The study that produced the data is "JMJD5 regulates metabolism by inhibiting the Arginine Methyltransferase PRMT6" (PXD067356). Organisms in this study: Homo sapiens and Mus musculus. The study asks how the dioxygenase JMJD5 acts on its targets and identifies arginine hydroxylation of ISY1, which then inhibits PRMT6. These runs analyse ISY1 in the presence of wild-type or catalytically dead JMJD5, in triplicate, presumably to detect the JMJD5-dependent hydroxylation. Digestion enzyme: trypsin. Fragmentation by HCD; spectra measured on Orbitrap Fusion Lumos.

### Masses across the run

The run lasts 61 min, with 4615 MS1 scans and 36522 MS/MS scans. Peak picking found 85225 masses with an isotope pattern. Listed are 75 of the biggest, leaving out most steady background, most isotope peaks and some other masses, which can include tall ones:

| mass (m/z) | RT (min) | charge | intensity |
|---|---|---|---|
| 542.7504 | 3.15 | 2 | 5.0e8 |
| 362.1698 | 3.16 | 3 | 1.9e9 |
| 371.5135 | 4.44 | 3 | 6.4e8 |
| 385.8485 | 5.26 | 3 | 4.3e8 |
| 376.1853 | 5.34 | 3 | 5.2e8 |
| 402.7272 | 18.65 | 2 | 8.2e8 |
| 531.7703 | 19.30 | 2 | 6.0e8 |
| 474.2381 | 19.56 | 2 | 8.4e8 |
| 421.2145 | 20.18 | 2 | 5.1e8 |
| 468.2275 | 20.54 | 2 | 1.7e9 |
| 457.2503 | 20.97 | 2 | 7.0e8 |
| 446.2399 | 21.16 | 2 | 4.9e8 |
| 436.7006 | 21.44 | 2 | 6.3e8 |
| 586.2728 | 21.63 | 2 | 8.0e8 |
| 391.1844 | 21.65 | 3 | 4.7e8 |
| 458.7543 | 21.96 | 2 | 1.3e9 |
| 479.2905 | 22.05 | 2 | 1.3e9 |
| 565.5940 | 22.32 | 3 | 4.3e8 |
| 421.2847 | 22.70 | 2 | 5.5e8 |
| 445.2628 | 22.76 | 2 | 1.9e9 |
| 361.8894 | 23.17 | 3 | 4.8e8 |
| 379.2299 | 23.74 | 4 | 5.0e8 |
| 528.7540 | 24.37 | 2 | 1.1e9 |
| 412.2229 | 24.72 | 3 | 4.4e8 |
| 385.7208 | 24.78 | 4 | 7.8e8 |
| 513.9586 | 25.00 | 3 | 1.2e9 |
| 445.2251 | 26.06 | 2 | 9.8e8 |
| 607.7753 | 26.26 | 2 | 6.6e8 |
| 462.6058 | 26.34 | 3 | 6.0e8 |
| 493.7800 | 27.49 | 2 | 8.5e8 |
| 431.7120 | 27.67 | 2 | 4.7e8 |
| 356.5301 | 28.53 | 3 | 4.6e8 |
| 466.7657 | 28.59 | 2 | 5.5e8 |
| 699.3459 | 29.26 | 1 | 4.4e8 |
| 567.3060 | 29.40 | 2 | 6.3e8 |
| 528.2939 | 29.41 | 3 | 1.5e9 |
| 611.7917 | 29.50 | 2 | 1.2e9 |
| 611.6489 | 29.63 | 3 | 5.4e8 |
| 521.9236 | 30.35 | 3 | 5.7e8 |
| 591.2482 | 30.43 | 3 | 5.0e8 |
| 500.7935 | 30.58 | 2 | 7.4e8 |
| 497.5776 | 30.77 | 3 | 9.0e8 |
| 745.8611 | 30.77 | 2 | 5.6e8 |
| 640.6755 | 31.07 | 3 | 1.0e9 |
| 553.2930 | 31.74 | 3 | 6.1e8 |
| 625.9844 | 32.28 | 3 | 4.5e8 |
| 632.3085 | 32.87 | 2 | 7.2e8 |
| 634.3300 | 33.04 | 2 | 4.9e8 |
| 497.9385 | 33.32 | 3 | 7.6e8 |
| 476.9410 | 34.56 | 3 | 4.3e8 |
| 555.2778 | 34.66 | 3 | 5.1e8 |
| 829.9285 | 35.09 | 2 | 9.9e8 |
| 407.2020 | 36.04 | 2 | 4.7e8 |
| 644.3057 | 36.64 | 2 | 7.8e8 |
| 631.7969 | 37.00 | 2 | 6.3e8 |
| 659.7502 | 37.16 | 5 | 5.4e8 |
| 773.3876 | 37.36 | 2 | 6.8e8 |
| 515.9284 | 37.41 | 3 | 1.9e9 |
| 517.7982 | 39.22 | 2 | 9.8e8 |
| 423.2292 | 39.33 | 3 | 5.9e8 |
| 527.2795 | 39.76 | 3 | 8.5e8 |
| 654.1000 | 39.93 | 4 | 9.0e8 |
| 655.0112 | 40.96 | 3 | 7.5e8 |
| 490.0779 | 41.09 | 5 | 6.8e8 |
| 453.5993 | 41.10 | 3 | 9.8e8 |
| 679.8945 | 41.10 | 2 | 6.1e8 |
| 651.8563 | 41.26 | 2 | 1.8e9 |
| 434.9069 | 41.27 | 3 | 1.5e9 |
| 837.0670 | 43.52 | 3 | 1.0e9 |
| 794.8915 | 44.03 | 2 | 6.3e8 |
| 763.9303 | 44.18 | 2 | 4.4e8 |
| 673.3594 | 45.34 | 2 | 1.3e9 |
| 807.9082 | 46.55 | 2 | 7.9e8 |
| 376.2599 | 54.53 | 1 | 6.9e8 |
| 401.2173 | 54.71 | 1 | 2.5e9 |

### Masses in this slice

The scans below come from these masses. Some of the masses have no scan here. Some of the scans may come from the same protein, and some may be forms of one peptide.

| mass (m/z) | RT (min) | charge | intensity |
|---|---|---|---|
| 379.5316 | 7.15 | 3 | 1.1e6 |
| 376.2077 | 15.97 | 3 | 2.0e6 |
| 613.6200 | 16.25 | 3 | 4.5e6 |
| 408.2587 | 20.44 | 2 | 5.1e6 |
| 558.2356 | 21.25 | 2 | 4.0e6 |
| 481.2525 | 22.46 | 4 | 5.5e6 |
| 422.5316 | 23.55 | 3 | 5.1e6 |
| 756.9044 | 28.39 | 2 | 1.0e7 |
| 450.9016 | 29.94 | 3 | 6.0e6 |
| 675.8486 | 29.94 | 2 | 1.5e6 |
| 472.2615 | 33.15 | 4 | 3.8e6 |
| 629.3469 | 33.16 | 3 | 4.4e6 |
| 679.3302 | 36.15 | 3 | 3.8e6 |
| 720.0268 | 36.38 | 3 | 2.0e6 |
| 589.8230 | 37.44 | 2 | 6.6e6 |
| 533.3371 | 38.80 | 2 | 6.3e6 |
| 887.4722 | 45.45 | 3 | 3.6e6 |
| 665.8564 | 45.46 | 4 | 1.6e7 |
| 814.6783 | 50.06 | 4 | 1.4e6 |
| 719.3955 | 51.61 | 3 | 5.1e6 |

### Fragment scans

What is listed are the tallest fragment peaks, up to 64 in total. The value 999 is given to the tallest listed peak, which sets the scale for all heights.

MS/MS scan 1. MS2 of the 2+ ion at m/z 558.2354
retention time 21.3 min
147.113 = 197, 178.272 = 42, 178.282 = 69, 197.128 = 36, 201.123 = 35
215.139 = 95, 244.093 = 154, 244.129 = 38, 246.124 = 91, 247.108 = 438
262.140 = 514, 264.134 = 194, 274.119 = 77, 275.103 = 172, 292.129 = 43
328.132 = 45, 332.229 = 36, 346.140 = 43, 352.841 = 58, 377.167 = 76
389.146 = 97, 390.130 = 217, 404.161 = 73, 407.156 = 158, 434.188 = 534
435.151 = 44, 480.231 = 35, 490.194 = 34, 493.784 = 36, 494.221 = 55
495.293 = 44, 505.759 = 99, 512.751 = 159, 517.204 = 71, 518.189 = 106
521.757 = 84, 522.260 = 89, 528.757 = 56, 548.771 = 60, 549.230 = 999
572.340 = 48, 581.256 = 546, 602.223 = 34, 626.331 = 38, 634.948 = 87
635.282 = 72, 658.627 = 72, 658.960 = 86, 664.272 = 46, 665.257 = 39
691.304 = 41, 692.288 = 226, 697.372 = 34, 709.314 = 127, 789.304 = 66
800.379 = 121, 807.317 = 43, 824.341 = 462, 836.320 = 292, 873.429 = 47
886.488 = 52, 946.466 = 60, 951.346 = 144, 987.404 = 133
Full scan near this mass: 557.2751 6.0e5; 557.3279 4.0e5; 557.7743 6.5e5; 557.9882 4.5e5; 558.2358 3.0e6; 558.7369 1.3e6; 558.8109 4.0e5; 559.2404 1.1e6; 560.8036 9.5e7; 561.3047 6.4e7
Fragment annotation: 147.113 y1, 262.140 y2, 377.167 y3, 434.188 y4, 581.256 y5, 709.314 y6, 824.341 y7, 987.404 y8, 292.129 b2, 407.156 b3, 244.129 y2-H2O, 691.304 y6-H2O, 692.288 y6-NH3, 807.317 y7-NH3, 404.161 y7-NH3++, 274.119 b2-H2O, 275.103 b2-NH3, 389.146 b3-H2O, 390.130 b3-NH3, 517.204 b4-H2O, 518.189 b4-NH3, 664.272 b5-H2O, 665.257 b5-NH3, 836.320 b7-H2O, 951.346 b8-H2O, 264.134 a2, 549.230 p-H2O++, 244.093 int DQ, 435.151 int FGDD
Candidates:
1. QYDQFGDDK, confident
From: DnaJ homolog subfamily B member 12 (DNAJB12, Q9NXW2)

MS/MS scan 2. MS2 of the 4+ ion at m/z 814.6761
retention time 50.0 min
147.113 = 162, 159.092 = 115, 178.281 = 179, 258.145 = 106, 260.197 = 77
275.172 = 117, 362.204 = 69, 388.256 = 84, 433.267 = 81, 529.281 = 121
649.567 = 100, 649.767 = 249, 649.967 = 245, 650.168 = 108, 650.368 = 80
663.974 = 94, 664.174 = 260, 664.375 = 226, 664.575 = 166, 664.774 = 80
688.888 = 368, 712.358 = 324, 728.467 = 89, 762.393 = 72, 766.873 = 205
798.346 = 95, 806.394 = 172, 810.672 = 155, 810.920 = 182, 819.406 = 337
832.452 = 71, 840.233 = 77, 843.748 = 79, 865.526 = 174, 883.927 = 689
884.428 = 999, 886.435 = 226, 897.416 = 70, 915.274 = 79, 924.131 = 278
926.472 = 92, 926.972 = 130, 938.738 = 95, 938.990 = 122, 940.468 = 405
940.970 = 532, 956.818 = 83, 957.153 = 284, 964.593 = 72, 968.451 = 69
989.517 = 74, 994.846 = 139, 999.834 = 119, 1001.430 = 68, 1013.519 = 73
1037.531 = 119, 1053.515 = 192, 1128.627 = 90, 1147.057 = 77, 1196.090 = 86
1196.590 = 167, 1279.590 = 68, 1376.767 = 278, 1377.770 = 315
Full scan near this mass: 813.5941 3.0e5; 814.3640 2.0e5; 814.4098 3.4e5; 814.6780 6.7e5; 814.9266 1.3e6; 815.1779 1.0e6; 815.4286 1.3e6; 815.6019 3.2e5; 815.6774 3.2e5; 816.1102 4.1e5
Fragment annotation: 147.113 y1, 275.172 y2, 388.256 y3, 728.467 y6, 865.526 y7, 433.267 y7++, 964.593 y8, 1376.767 y11, 688.888 y11++, 529.281 b9++, 712.358 b13++, 819.406 b15++, 883.927 b16++, 940.468 b17++, 1053.515 b19++, 1196.090 b21++, 956.818 b25+++, 258.145 y2-NH3, 159.092 Imm-W, 884.428 b16++ iso1, 940.970 b17++ iso1, 1196.590 b21++ iso1, 1377.770 y11 iso1
Candidates:
1. RGPGQERLYPPGDVDEIPEWVHQLVIQK, fairly confident
From: RNA demethylase ALKBH5 (ALKBH5, Q6P6C2)

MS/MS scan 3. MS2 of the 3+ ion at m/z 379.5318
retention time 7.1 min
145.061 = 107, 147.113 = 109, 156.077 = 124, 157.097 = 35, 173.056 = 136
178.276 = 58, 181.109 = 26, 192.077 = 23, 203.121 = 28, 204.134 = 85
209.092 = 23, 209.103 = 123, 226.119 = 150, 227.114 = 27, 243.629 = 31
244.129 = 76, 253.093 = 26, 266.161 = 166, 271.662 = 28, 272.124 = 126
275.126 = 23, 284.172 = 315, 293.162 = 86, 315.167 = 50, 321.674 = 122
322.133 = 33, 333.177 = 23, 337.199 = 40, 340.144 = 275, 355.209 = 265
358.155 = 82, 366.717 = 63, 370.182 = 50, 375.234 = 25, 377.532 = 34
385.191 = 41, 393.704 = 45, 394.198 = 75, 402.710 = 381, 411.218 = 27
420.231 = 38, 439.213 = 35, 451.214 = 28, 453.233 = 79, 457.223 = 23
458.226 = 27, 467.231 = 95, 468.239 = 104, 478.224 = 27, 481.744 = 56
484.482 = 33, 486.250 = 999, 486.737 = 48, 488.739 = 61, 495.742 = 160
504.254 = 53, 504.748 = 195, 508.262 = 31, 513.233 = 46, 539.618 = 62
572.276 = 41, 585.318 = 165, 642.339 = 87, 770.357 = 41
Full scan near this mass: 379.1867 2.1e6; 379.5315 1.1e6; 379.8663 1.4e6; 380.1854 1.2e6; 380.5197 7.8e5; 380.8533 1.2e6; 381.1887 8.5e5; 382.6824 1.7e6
Fragment annotation: 147.113 y1, 204.134 y2, 333.177 y3, 271.662 b4++, 402.710 b6++, 467.231 b7++, 495.742 b8++, 315.167 y3-H2O, 393.704 b6-H2O++, 394.198 b6-NH3++, 458.226 b7-H2O++, 486.737 b8-H2O++
Candidates:
1. QTRRFDEGK, confident
From: Calponin-3 (CNN3, Q15417)
Looks chimeric with: DGVMAHK (2+, m/z 379.19): 173.056 b2, 272.124 b3, 284.172 y2, 355.209 y3, 486.250 y4, 585.318 y5, 642.339 y6

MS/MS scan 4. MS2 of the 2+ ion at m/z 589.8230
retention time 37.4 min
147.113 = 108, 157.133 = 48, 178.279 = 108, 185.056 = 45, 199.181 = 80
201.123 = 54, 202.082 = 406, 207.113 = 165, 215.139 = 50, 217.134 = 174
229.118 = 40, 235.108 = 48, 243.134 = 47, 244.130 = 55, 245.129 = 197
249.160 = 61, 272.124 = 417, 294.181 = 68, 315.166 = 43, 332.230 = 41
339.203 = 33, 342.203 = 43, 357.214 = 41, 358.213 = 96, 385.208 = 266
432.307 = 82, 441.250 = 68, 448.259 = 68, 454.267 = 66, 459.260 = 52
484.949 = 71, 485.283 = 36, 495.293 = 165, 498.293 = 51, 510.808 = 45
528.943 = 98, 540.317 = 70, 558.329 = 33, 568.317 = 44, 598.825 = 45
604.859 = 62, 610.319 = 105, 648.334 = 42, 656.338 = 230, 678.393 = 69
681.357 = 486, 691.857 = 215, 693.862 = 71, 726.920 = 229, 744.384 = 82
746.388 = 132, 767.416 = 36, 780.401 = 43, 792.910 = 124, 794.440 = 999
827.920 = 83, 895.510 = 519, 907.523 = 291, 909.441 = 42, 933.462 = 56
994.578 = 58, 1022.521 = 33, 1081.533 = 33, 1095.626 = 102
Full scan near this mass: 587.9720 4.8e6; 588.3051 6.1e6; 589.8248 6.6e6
Fragment annotation: 147.113 y1, 332.230 y3, 495.293 y4, 610.319 y5, 681.357 y6, 794.440 y7, 907.523 y8, 454.267 y8++, 510.808 y9++, 272.124 b2, 385.208 b3, 498.293 b4, 244.130 a2, 357.214 a3
Candidates:
1. [Carbamyl]-DLILADYGKK, leaning
From: Pre-mRNA-processing-splicing factor 8 (PRPF8, Q6P2Q9), if the peptide is right

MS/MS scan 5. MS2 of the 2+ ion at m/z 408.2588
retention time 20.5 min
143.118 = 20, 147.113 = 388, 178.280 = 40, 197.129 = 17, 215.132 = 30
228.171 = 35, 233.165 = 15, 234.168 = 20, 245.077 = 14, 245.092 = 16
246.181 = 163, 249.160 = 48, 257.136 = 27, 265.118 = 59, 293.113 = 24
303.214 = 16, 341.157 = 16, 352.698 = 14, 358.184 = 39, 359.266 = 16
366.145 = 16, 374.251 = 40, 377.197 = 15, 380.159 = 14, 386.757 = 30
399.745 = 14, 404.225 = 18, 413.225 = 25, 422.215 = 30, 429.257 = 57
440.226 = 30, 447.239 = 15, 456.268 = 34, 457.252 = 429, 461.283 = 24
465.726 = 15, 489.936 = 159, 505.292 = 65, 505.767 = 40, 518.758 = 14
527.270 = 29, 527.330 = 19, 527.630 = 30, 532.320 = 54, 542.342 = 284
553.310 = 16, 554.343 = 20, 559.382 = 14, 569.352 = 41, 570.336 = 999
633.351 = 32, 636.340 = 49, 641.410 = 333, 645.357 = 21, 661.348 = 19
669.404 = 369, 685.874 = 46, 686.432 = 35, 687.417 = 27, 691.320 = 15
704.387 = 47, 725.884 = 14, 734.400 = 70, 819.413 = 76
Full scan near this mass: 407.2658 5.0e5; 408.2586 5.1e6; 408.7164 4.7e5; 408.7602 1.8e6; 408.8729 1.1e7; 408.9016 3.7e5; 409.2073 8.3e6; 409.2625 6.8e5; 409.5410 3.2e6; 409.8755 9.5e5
Fragment annotation: 147.113 y1, 246.181 y2, 359.266 y3, 559.382 y5, 257.136 b2, 358.184 b3, 457.252 b4, 570.336 b5, 669.404 b6, 228.171 y2-H2O, 341.157 b3-NH3, 440.226 b4-NH3, 553.310 b5-NH3, 429.257 a4, 542.342 a5, 641.410 a6, 399.745 p-NH3++
Candidates:
1. [Carbamyl]-GRTVIVK, leaning
From: Large ribosomal subunit protein uL6 (RPL9, P32969), if the peptide is right

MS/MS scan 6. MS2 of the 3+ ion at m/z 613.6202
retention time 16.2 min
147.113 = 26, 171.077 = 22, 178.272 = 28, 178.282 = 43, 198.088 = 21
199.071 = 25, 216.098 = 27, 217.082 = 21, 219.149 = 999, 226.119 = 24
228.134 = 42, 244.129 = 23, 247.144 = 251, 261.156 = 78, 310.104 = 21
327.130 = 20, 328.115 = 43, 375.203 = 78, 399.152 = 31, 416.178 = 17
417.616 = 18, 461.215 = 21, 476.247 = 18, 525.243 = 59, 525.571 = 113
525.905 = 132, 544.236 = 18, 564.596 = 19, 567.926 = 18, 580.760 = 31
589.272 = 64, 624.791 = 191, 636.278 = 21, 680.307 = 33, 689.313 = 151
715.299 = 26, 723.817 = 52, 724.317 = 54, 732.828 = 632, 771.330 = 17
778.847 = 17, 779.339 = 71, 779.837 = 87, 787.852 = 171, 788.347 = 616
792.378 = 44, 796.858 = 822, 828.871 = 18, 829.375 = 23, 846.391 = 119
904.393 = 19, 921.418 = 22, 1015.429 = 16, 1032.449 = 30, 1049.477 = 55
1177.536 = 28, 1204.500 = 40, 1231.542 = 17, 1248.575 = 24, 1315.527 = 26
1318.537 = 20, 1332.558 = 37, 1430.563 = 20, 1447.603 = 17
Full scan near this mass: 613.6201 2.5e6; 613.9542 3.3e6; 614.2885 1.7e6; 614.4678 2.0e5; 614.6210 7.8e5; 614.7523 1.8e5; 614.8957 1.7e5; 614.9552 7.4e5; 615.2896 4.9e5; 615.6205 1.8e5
Fragment annotation: 147.113 y1, 261.156 y2, 476.247 y4, 636.278 y5, 792.378 y6, 921.418 y7, 461.215 y7++, 1049.477 y8, 525.243 y8++, 1177.536 y9, 589.272 y9++, 1248.575 y10, 624.791 y10++, 689.313 y11++, 732.828 y12++, 796.858 y13++, 846.391 y14++, 564.596 y14+++, 247.144 b2, 375.203 b3, 244.129 y2-NH3, 904.393 y7-NH3, 1032.449 y8-NH3, 580.760 y9-NH3++, 1231.542 y10-NH3, 680.307 y11-H2O++, 723.817 y12-H2O++, 724.317 y12-NH3++, 787.852 y13-H2O++, 788.347 y13-NH3++, 219.149 a2, 198.088 int QS-H2O, 199.071 int SE-H2O, 216.098 int QS, 217.082 int SE, 228.134 int VQ, 416.178 int QSEA
Candidates:
1. FVQSEAQQERC[Carbamidomethyl]SQNK, confident
From: Cell division cycle 7-related protein kinase (CDC7, O00311)

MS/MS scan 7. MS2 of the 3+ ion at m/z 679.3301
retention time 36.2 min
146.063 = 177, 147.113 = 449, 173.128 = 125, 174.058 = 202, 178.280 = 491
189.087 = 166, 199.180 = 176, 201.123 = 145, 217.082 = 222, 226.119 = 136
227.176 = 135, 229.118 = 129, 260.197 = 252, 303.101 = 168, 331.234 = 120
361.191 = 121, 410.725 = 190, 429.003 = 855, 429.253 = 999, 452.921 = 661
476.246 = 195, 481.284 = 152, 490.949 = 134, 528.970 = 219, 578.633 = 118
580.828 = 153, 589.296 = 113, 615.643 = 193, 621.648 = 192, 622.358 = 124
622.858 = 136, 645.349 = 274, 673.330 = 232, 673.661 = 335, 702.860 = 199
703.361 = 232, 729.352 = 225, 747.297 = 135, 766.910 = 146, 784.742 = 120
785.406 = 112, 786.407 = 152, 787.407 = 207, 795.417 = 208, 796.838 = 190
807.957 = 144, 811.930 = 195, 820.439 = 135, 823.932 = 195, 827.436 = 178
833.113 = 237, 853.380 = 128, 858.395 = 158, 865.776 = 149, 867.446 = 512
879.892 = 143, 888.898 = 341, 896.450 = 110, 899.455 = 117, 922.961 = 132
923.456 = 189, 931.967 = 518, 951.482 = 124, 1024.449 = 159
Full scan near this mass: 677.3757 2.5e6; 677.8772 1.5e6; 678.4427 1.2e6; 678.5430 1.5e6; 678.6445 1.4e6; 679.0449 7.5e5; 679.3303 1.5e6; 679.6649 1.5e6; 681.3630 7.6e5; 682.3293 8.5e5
Fragment annotation: 147.113 y1, 260.197 y2, 331.234 y3, 580.828 y10++, 645.349 y11++, 702.860 y12++, 766.910 y13++, 823.932 y14++, 867.446 y15++, 578.633 y15+++, 931.967 y16++, 621.648 y16+++, 174.058 b1, 303.101 b2, 747.297 b6, 796.838 b13++, 853.380 b14++, 888.898 b15++, 922.961 y16-H2O++, 923.456 y16-NH3++, 879.892 b15-H2O++, 146.063 a1, 673.330 p-H2O+++, 673.661 p-NH3+++, 703.361 y12++ iso1
Candidates:
1. [Acetyl]-MESNKDEAERC[Carbamidomethyl]ISIALK, confident
From: DnaJ homolog subfamily B member 12 (DNAJB12, Q9NXW2)
Looks chimeric with: NRHEIAVMLLEGGANPDAK (3+, m/z 679.02): 729.352 y8, 820.439 b7, 858.395 y9, 951.482 b8

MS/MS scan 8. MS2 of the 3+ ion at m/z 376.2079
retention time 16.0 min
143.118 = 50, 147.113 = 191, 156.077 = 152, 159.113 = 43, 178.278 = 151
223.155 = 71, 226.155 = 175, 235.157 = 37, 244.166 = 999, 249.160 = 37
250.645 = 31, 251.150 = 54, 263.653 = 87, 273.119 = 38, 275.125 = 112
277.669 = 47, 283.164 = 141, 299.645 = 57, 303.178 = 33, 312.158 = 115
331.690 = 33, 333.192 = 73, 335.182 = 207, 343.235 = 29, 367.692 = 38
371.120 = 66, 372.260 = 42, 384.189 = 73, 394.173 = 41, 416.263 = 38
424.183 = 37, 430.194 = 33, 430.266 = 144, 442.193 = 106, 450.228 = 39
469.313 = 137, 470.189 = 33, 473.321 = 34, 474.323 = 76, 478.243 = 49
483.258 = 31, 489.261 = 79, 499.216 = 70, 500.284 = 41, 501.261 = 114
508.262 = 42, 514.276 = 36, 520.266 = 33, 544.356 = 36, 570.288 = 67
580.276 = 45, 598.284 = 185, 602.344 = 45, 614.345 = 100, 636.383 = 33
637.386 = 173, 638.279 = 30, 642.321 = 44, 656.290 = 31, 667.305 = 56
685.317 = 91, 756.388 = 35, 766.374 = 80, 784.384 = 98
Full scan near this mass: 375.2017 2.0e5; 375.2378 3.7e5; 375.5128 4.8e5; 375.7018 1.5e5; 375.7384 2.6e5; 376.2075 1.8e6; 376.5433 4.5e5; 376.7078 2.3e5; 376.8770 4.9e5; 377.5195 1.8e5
Fragment annotation: 147.113 y1, 244.166 y2, 384.189 b3, 483.258 b4, 598.284 b5, 299.645 b5++, 226.155 y2-H2O, 251.150 b2-H2O, 580.276 b5-H2O, 570.288 a5, 312.158 int PDV
Candidates:
1. [Carbamyl]-KPDVDITAPK, leaning
From: AHNAK nucleoprotein (Ahnak, E9Q616, Mus musculus), if the peptide is right

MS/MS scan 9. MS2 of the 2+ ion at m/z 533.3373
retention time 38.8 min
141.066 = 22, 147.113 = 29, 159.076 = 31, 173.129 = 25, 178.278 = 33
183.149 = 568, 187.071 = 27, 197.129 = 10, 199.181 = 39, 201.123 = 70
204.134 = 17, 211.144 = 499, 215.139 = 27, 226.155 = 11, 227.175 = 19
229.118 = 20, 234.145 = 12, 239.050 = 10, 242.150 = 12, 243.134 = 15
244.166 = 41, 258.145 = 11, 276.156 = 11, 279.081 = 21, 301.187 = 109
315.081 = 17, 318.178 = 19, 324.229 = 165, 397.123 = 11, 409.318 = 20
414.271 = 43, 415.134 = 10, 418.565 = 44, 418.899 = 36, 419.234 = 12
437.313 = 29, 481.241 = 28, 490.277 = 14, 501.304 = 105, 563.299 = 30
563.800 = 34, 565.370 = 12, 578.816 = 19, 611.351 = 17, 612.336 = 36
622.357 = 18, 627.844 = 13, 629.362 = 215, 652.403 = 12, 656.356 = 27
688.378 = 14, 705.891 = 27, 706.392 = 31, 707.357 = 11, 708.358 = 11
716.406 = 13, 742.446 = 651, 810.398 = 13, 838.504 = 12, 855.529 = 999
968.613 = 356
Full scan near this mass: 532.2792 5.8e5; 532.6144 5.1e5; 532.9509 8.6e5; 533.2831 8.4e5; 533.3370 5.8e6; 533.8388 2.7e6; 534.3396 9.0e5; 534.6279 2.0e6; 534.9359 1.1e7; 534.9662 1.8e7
Fragment annotation: no assignments
Candidates: none found

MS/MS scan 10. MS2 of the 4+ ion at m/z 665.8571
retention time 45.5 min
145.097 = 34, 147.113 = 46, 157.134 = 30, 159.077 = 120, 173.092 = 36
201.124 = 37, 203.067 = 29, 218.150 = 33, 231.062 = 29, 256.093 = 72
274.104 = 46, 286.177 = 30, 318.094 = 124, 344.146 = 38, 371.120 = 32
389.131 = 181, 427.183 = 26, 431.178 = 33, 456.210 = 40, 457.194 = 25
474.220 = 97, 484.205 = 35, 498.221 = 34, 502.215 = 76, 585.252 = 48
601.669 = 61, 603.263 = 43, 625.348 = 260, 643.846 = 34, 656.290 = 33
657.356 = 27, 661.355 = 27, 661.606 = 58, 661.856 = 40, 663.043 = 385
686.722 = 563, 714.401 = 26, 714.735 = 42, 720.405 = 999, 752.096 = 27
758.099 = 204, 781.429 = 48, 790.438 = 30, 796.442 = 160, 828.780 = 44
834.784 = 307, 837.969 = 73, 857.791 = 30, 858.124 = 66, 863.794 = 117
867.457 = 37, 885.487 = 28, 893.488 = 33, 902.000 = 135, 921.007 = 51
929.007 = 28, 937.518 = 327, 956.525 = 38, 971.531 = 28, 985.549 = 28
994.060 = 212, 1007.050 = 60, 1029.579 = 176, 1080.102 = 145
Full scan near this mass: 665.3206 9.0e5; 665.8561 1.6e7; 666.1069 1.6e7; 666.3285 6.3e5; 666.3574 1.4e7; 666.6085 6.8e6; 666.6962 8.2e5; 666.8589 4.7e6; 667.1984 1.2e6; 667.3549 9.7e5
Fragment annotation: 147.113 y1, 218.150 y2, 145.097 y3++, 781.429 y14++, 837.969 y15++, 902.000 y16++, 601.669 y16+++, 937.518 y17++, 625.348 y17+++, 994.060 y18++, 663.043 y18+++, 1029.579 y19++, 686.722 y19+++, 1080.102 y20++, 720.405 y20+++, 758.099 y21+++, 796.442 y22+++, 834.784 y23+++, 863.794 y24+++, 159.077 b2, 274.104 b3, 389.131 b4, 502.215 b5, 603.263 b6, 201.124 y2-NH3, 985.549 y9-H2O, 893.488 y16-NH3++, 929.007 y17-NH3++, 256.093 b3-H2O, 371.120 b4-H2O, 484.205 b5-H2O, 585.252 b6-H2O, 656.290 b7-H2O, 474.220 a5, 661.355 p-H2O++++, 661.606 p-NH3++++, 173.092 int TA, 203.067 int SD, 231.062 int DD, 286.177 int LTA, 318.094 int SDD, 344.146 int DDL, 431.178 int SDDL, 661.856 p-NH3++++ iso1
Candidates:
1. ASDDLTALAQIMTIRGSRETIQAAK, confident
From: Cell division cycle 7-related protein kinase (CDC7, O00311)

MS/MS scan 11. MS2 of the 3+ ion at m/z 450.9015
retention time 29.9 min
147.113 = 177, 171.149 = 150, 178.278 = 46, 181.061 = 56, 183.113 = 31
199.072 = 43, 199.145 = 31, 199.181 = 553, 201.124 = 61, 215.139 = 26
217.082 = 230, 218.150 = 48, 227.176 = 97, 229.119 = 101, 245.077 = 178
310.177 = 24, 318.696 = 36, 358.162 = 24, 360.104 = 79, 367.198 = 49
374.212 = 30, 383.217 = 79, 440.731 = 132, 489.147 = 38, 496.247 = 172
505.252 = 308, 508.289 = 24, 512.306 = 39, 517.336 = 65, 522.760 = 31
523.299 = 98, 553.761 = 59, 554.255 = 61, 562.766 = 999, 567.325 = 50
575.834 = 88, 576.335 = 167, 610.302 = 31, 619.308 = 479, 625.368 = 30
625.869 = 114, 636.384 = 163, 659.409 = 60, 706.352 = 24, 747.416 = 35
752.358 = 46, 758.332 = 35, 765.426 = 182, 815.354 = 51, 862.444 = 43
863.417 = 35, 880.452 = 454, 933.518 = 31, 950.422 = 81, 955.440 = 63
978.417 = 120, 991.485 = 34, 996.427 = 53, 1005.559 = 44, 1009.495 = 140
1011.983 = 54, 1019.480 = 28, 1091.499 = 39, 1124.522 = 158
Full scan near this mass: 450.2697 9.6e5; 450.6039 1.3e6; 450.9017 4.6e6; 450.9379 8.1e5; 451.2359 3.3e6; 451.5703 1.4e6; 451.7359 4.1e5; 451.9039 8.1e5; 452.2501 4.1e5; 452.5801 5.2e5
Fragment annotation: 147.113 y1, 310.177 y2, 367.198 y3, 523.299 y4, 636.384 y5, 318.696 y5++, 765.426 y6, 383.217 y6++, 880.452 y7, 440.731 y7++, 1009.495 y8, 505.252 y8++, 1124.522 y9, 562.766 y9++, 619.308 y10++, 227.176 b2, 747.416 y6-H2O, 374.212 y6-H2O++, 862.444 y7-H2O, 991.485 y8-H2O, 496.247 y8-H2O++, 553.761 y9-H2O++, 554.255 y9-NH3++, 610.302 y10-H2O++, 199.181 a2, 201.124 int LD-CO, 217.082 int DE-CO, 229.119 int LD, 245.077 int DE, 358.162 int LDE, 360.104 int DED, 489.147 int DEDE
Candidates:
1. LLDEDEIRGYK, confident
From: 17S U2 SnRNP complex component HTATSF1 (HTATSF1, O43719)

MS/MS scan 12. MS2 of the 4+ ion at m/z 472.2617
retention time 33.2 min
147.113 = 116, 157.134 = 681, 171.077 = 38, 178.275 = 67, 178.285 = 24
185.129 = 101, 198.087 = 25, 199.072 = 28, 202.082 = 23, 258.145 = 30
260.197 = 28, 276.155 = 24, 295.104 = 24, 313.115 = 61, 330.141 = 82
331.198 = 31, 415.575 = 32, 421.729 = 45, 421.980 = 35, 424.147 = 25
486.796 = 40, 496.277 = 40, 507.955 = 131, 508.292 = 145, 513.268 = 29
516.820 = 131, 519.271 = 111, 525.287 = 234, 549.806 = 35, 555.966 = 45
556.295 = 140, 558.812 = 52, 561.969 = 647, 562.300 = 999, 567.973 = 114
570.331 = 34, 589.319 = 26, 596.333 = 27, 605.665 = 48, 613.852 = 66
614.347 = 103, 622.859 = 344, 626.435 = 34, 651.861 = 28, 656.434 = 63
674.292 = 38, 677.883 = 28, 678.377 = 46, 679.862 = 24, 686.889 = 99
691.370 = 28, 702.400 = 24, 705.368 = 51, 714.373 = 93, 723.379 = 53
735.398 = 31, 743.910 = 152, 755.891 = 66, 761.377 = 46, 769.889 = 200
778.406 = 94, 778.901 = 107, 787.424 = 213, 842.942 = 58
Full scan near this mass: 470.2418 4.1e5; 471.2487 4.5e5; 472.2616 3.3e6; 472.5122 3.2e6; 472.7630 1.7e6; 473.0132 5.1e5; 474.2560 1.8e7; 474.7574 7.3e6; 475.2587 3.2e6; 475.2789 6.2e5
Fragment annotation: 147.113 y1, 276.155 y2, 516.820 y8++, 622.859 y10++, 415.575 y10+++, 686.889 y11++, 743.910 y12++, 496.277 y12+++, 787.424 y13++, 525.287 y13+++, 567.973 y14+++, 605.665 y15+++, 185.129 b2, 258.145 y2-H2O, 613.852 y10-H2O++, 614.347 y10-NH3++, 677.883 y11-H2O++, 678.377 y11-NH3++, 735.398 y12-NH3++, 842.942 y14-NH3++, 157.134 a2, 202.082 int SN, 330.141 int QSN
Candidates:
1. AIQSNQPDRALRFLEK, confident
From: DnaJ homolog subfamily B member 12 (DNAJB12, Q9NXW2)

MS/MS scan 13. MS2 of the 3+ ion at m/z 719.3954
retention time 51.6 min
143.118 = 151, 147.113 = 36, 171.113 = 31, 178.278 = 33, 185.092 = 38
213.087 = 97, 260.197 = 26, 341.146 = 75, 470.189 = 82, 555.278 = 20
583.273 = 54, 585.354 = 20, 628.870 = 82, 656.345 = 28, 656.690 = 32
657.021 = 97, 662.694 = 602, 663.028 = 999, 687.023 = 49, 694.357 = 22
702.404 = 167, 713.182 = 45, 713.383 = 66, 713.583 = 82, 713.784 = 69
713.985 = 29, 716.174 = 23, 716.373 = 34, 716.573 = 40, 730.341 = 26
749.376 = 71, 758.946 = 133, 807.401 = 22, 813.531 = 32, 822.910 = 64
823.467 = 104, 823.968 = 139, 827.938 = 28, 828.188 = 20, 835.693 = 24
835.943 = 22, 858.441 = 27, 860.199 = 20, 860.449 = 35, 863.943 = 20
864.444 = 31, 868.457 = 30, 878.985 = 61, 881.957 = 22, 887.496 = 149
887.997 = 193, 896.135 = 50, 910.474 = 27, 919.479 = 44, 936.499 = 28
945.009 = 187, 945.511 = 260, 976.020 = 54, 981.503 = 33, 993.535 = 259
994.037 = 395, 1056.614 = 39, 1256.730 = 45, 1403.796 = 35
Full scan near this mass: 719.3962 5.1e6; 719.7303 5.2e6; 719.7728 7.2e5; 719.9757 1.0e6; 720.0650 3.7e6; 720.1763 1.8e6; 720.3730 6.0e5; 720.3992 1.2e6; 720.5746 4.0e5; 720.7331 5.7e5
Fragment annotation: 147.113 y1, 260.197 y2, 813.531 y7, 1056.614 y9, 585.354 y10++, 1256.730 y11, 628.870 y11++, 1403.796 y12, 702.404 y12++, 758.946 y13++, 823.467 y14++, 887.496 y15++, 945.009 y16++, 993.535 y17++, 662.694 y17+++, 171.113 b2, 878.985 y15-NH3++, 936.499 y16-NH3++, 143.118 a2, 341.146 int PDQ, 470.189 int PDQE, 583.273 int PDQEL, 730.341 int PDQELF, 663.028 y17+++ iso1, 823.968 y14++ iso1, 887.997 y15++ iso1, 945.511 y16++ iso1, 994.037 y17++ iso1
Candidates:
1. GLPDQELFSLNEGVRQLLK, confident
From: Proline-rich protein 5 (PRR5, P85299)

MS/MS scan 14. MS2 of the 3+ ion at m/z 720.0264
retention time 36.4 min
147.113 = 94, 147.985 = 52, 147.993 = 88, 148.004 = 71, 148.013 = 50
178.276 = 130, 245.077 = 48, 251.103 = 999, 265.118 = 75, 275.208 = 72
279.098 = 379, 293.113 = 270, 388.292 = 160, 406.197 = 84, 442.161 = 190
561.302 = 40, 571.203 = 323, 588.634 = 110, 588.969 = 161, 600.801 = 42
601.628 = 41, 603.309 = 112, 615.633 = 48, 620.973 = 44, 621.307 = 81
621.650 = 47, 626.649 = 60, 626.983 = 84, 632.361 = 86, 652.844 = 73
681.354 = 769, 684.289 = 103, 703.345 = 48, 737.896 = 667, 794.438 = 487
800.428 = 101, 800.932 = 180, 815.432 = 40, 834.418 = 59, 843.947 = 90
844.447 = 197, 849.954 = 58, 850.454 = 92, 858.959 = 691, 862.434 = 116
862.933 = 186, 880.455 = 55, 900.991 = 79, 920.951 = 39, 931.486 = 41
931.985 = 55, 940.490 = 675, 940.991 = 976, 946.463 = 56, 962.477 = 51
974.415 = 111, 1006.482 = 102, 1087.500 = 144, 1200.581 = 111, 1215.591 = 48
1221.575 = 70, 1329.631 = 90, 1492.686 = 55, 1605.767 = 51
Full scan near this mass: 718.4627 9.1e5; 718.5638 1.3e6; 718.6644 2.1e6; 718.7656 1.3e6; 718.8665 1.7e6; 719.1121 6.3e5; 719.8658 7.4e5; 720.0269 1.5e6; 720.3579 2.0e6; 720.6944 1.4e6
Fragment annotation: 147.113 y1, 275.208 y2, 388.292 y3, 632.361 y5, 834.418 y7, 962.477 y9, 603.309 y11++, 652.844 y12++, 681.354 y13++, 737.896 y14++, 794.438 y15++, 858.959 y16++, 940.490 y17++, 279.098 b2, 442.161 b3, 571.203 b4, 684.289 b5, 1006.482 b18++, 849.954 y16-H2O++, 850.454 y16-NH3++, 931.486 y17-H2O++, 931.985 y17-NH3++, 251.103 a2, 245.077 int DE, 265.118 int YE-CO, 293.113 int YE, 406.197 int YEI, 940.991 y17++ iso1
Candidates:
1. DYYEILGVSRGASDEDLKK, confident
From: DnaJ homolog subfamily B member 12 (DNAJB12, Q9NXW2)

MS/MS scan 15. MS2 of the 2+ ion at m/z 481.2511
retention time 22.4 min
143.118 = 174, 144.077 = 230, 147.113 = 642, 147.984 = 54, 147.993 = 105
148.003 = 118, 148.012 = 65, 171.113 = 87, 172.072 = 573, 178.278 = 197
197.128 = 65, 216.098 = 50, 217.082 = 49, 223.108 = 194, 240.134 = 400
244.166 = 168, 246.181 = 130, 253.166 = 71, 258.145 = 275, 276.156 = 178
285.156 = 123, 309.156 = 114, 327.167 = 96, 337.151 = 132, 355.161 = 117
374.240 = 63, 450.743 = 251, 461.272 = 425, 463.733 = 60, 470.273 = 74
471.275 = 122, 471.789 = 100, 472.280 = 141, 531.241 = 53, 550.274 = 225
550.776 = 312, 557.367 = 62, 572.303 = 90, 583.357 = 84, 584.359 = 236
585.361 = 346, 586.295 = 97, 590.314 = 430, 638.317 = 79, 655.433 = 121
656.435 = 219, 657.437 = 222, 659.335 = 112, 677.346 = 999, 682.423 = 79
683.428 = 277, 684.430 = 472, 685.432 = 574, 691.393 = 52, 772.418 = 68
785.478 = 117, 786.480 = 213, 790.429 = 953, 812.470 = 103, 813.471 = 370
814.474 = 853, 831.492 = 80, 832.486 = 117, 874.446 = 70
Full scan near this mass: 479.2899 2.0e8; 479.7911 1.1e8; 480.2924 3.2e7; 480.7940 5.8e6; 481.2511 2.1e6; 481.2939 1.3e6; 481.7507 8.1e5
Fragment annotation: 147.113 y1, 246.181 y2, 374.240 y3, 461.272 y4, 590.314 y5, 677.346 y6, 790.429 y7, 172.072 b1, 285.156 b2, 572.303 y5-H2O, 659.335 y6-H2O, 772.418 y7-H2O, 355.161 b3-NH3, 144.077 a1
Candidates:
1. [Carbamyl]-QLSESQVK, fairly confident
From: Serine/threonine-protein phosphatase 2A catalytic subunit alpha isoform (PPP2CA, P67775)

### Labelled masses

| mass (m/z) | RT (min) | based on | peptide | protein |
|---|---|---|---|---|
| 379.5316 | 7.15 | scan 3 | QTRRFDEGK | CNN3 |
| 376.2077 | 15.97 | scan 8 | [Carbamyl]-KPDVDITAPK (uncertain) | Ahnak, if the peptide is right |
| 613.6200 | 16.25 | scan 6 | FVQSEAQQERC[Carbamidomethyl]SQNK | CDC7 |
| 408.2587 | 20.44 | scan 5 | [Carbamyl]-GRTVIVK (uncertain) | RPL9, if the peptide is right |
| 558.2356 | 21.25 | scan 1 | QYDQFGDDK | DNAJB12 |
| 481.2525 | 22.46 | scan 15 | [Carbamyl]-QLSESQVK | PPP2CA |
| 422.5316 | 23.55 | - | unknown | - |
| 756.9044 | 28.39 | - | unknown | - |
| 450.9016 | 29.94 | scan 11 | LLDEDEIRGYK | HTATSF1 |
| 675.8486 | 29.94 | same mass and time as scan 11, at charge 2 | LLDEDEIRGYK | HTATSF1 |
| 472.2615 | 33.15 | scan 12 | AIQSNQPDRALRFLEK | DNAJB12 |
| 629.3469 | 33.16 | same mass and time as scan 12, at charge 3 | AIQSNQPDRALRFLEK | DNAJB12 |
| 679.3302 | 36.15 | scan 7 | [Acetyl]-MESNKDEAERC[Carbamidomethyl]ISIALK | DNAJB12 |
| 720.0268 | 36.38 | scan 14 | DYYEILGVSRGASDEDLKK | DNAJB12 |
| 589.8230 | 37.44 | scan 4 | [Carbamyl]-DLILADYGKK (uncertain) | PRPF8, if the peptide is right |
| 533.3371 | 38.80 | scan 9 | unknown | - |
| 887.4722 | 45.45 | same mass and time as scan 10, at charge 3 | ASDDLTALAQIMTIRGSRETIQAAK | CDC7 |
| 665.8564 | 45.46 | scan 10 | ASDDLTALAQIMTIRGSRETIQAAK | CDC7 |
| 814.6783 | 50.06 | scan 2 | RGPGQERLYPPGDVDEIPEWVHQLVIQK | ALKBH5 |
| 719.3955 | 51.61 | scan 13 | GLPDQELFSLNEGVRQLLK | PRR5 |

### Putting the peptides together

- Scans 1, 7, 12 and 14: 4 peptides of DnaJ homolog subfamily B member 12 (DNAJB12, Q9NXW2). These scans cover residues 1-33, 110-128 and 169-177 of its 375 residues.
- Scans 6 and 10: 2 peptides of Cell division cycle 7-related protein kinase (CDC7, O00311). These scans cover residues 213-227 and 417-441 of its 574 residues.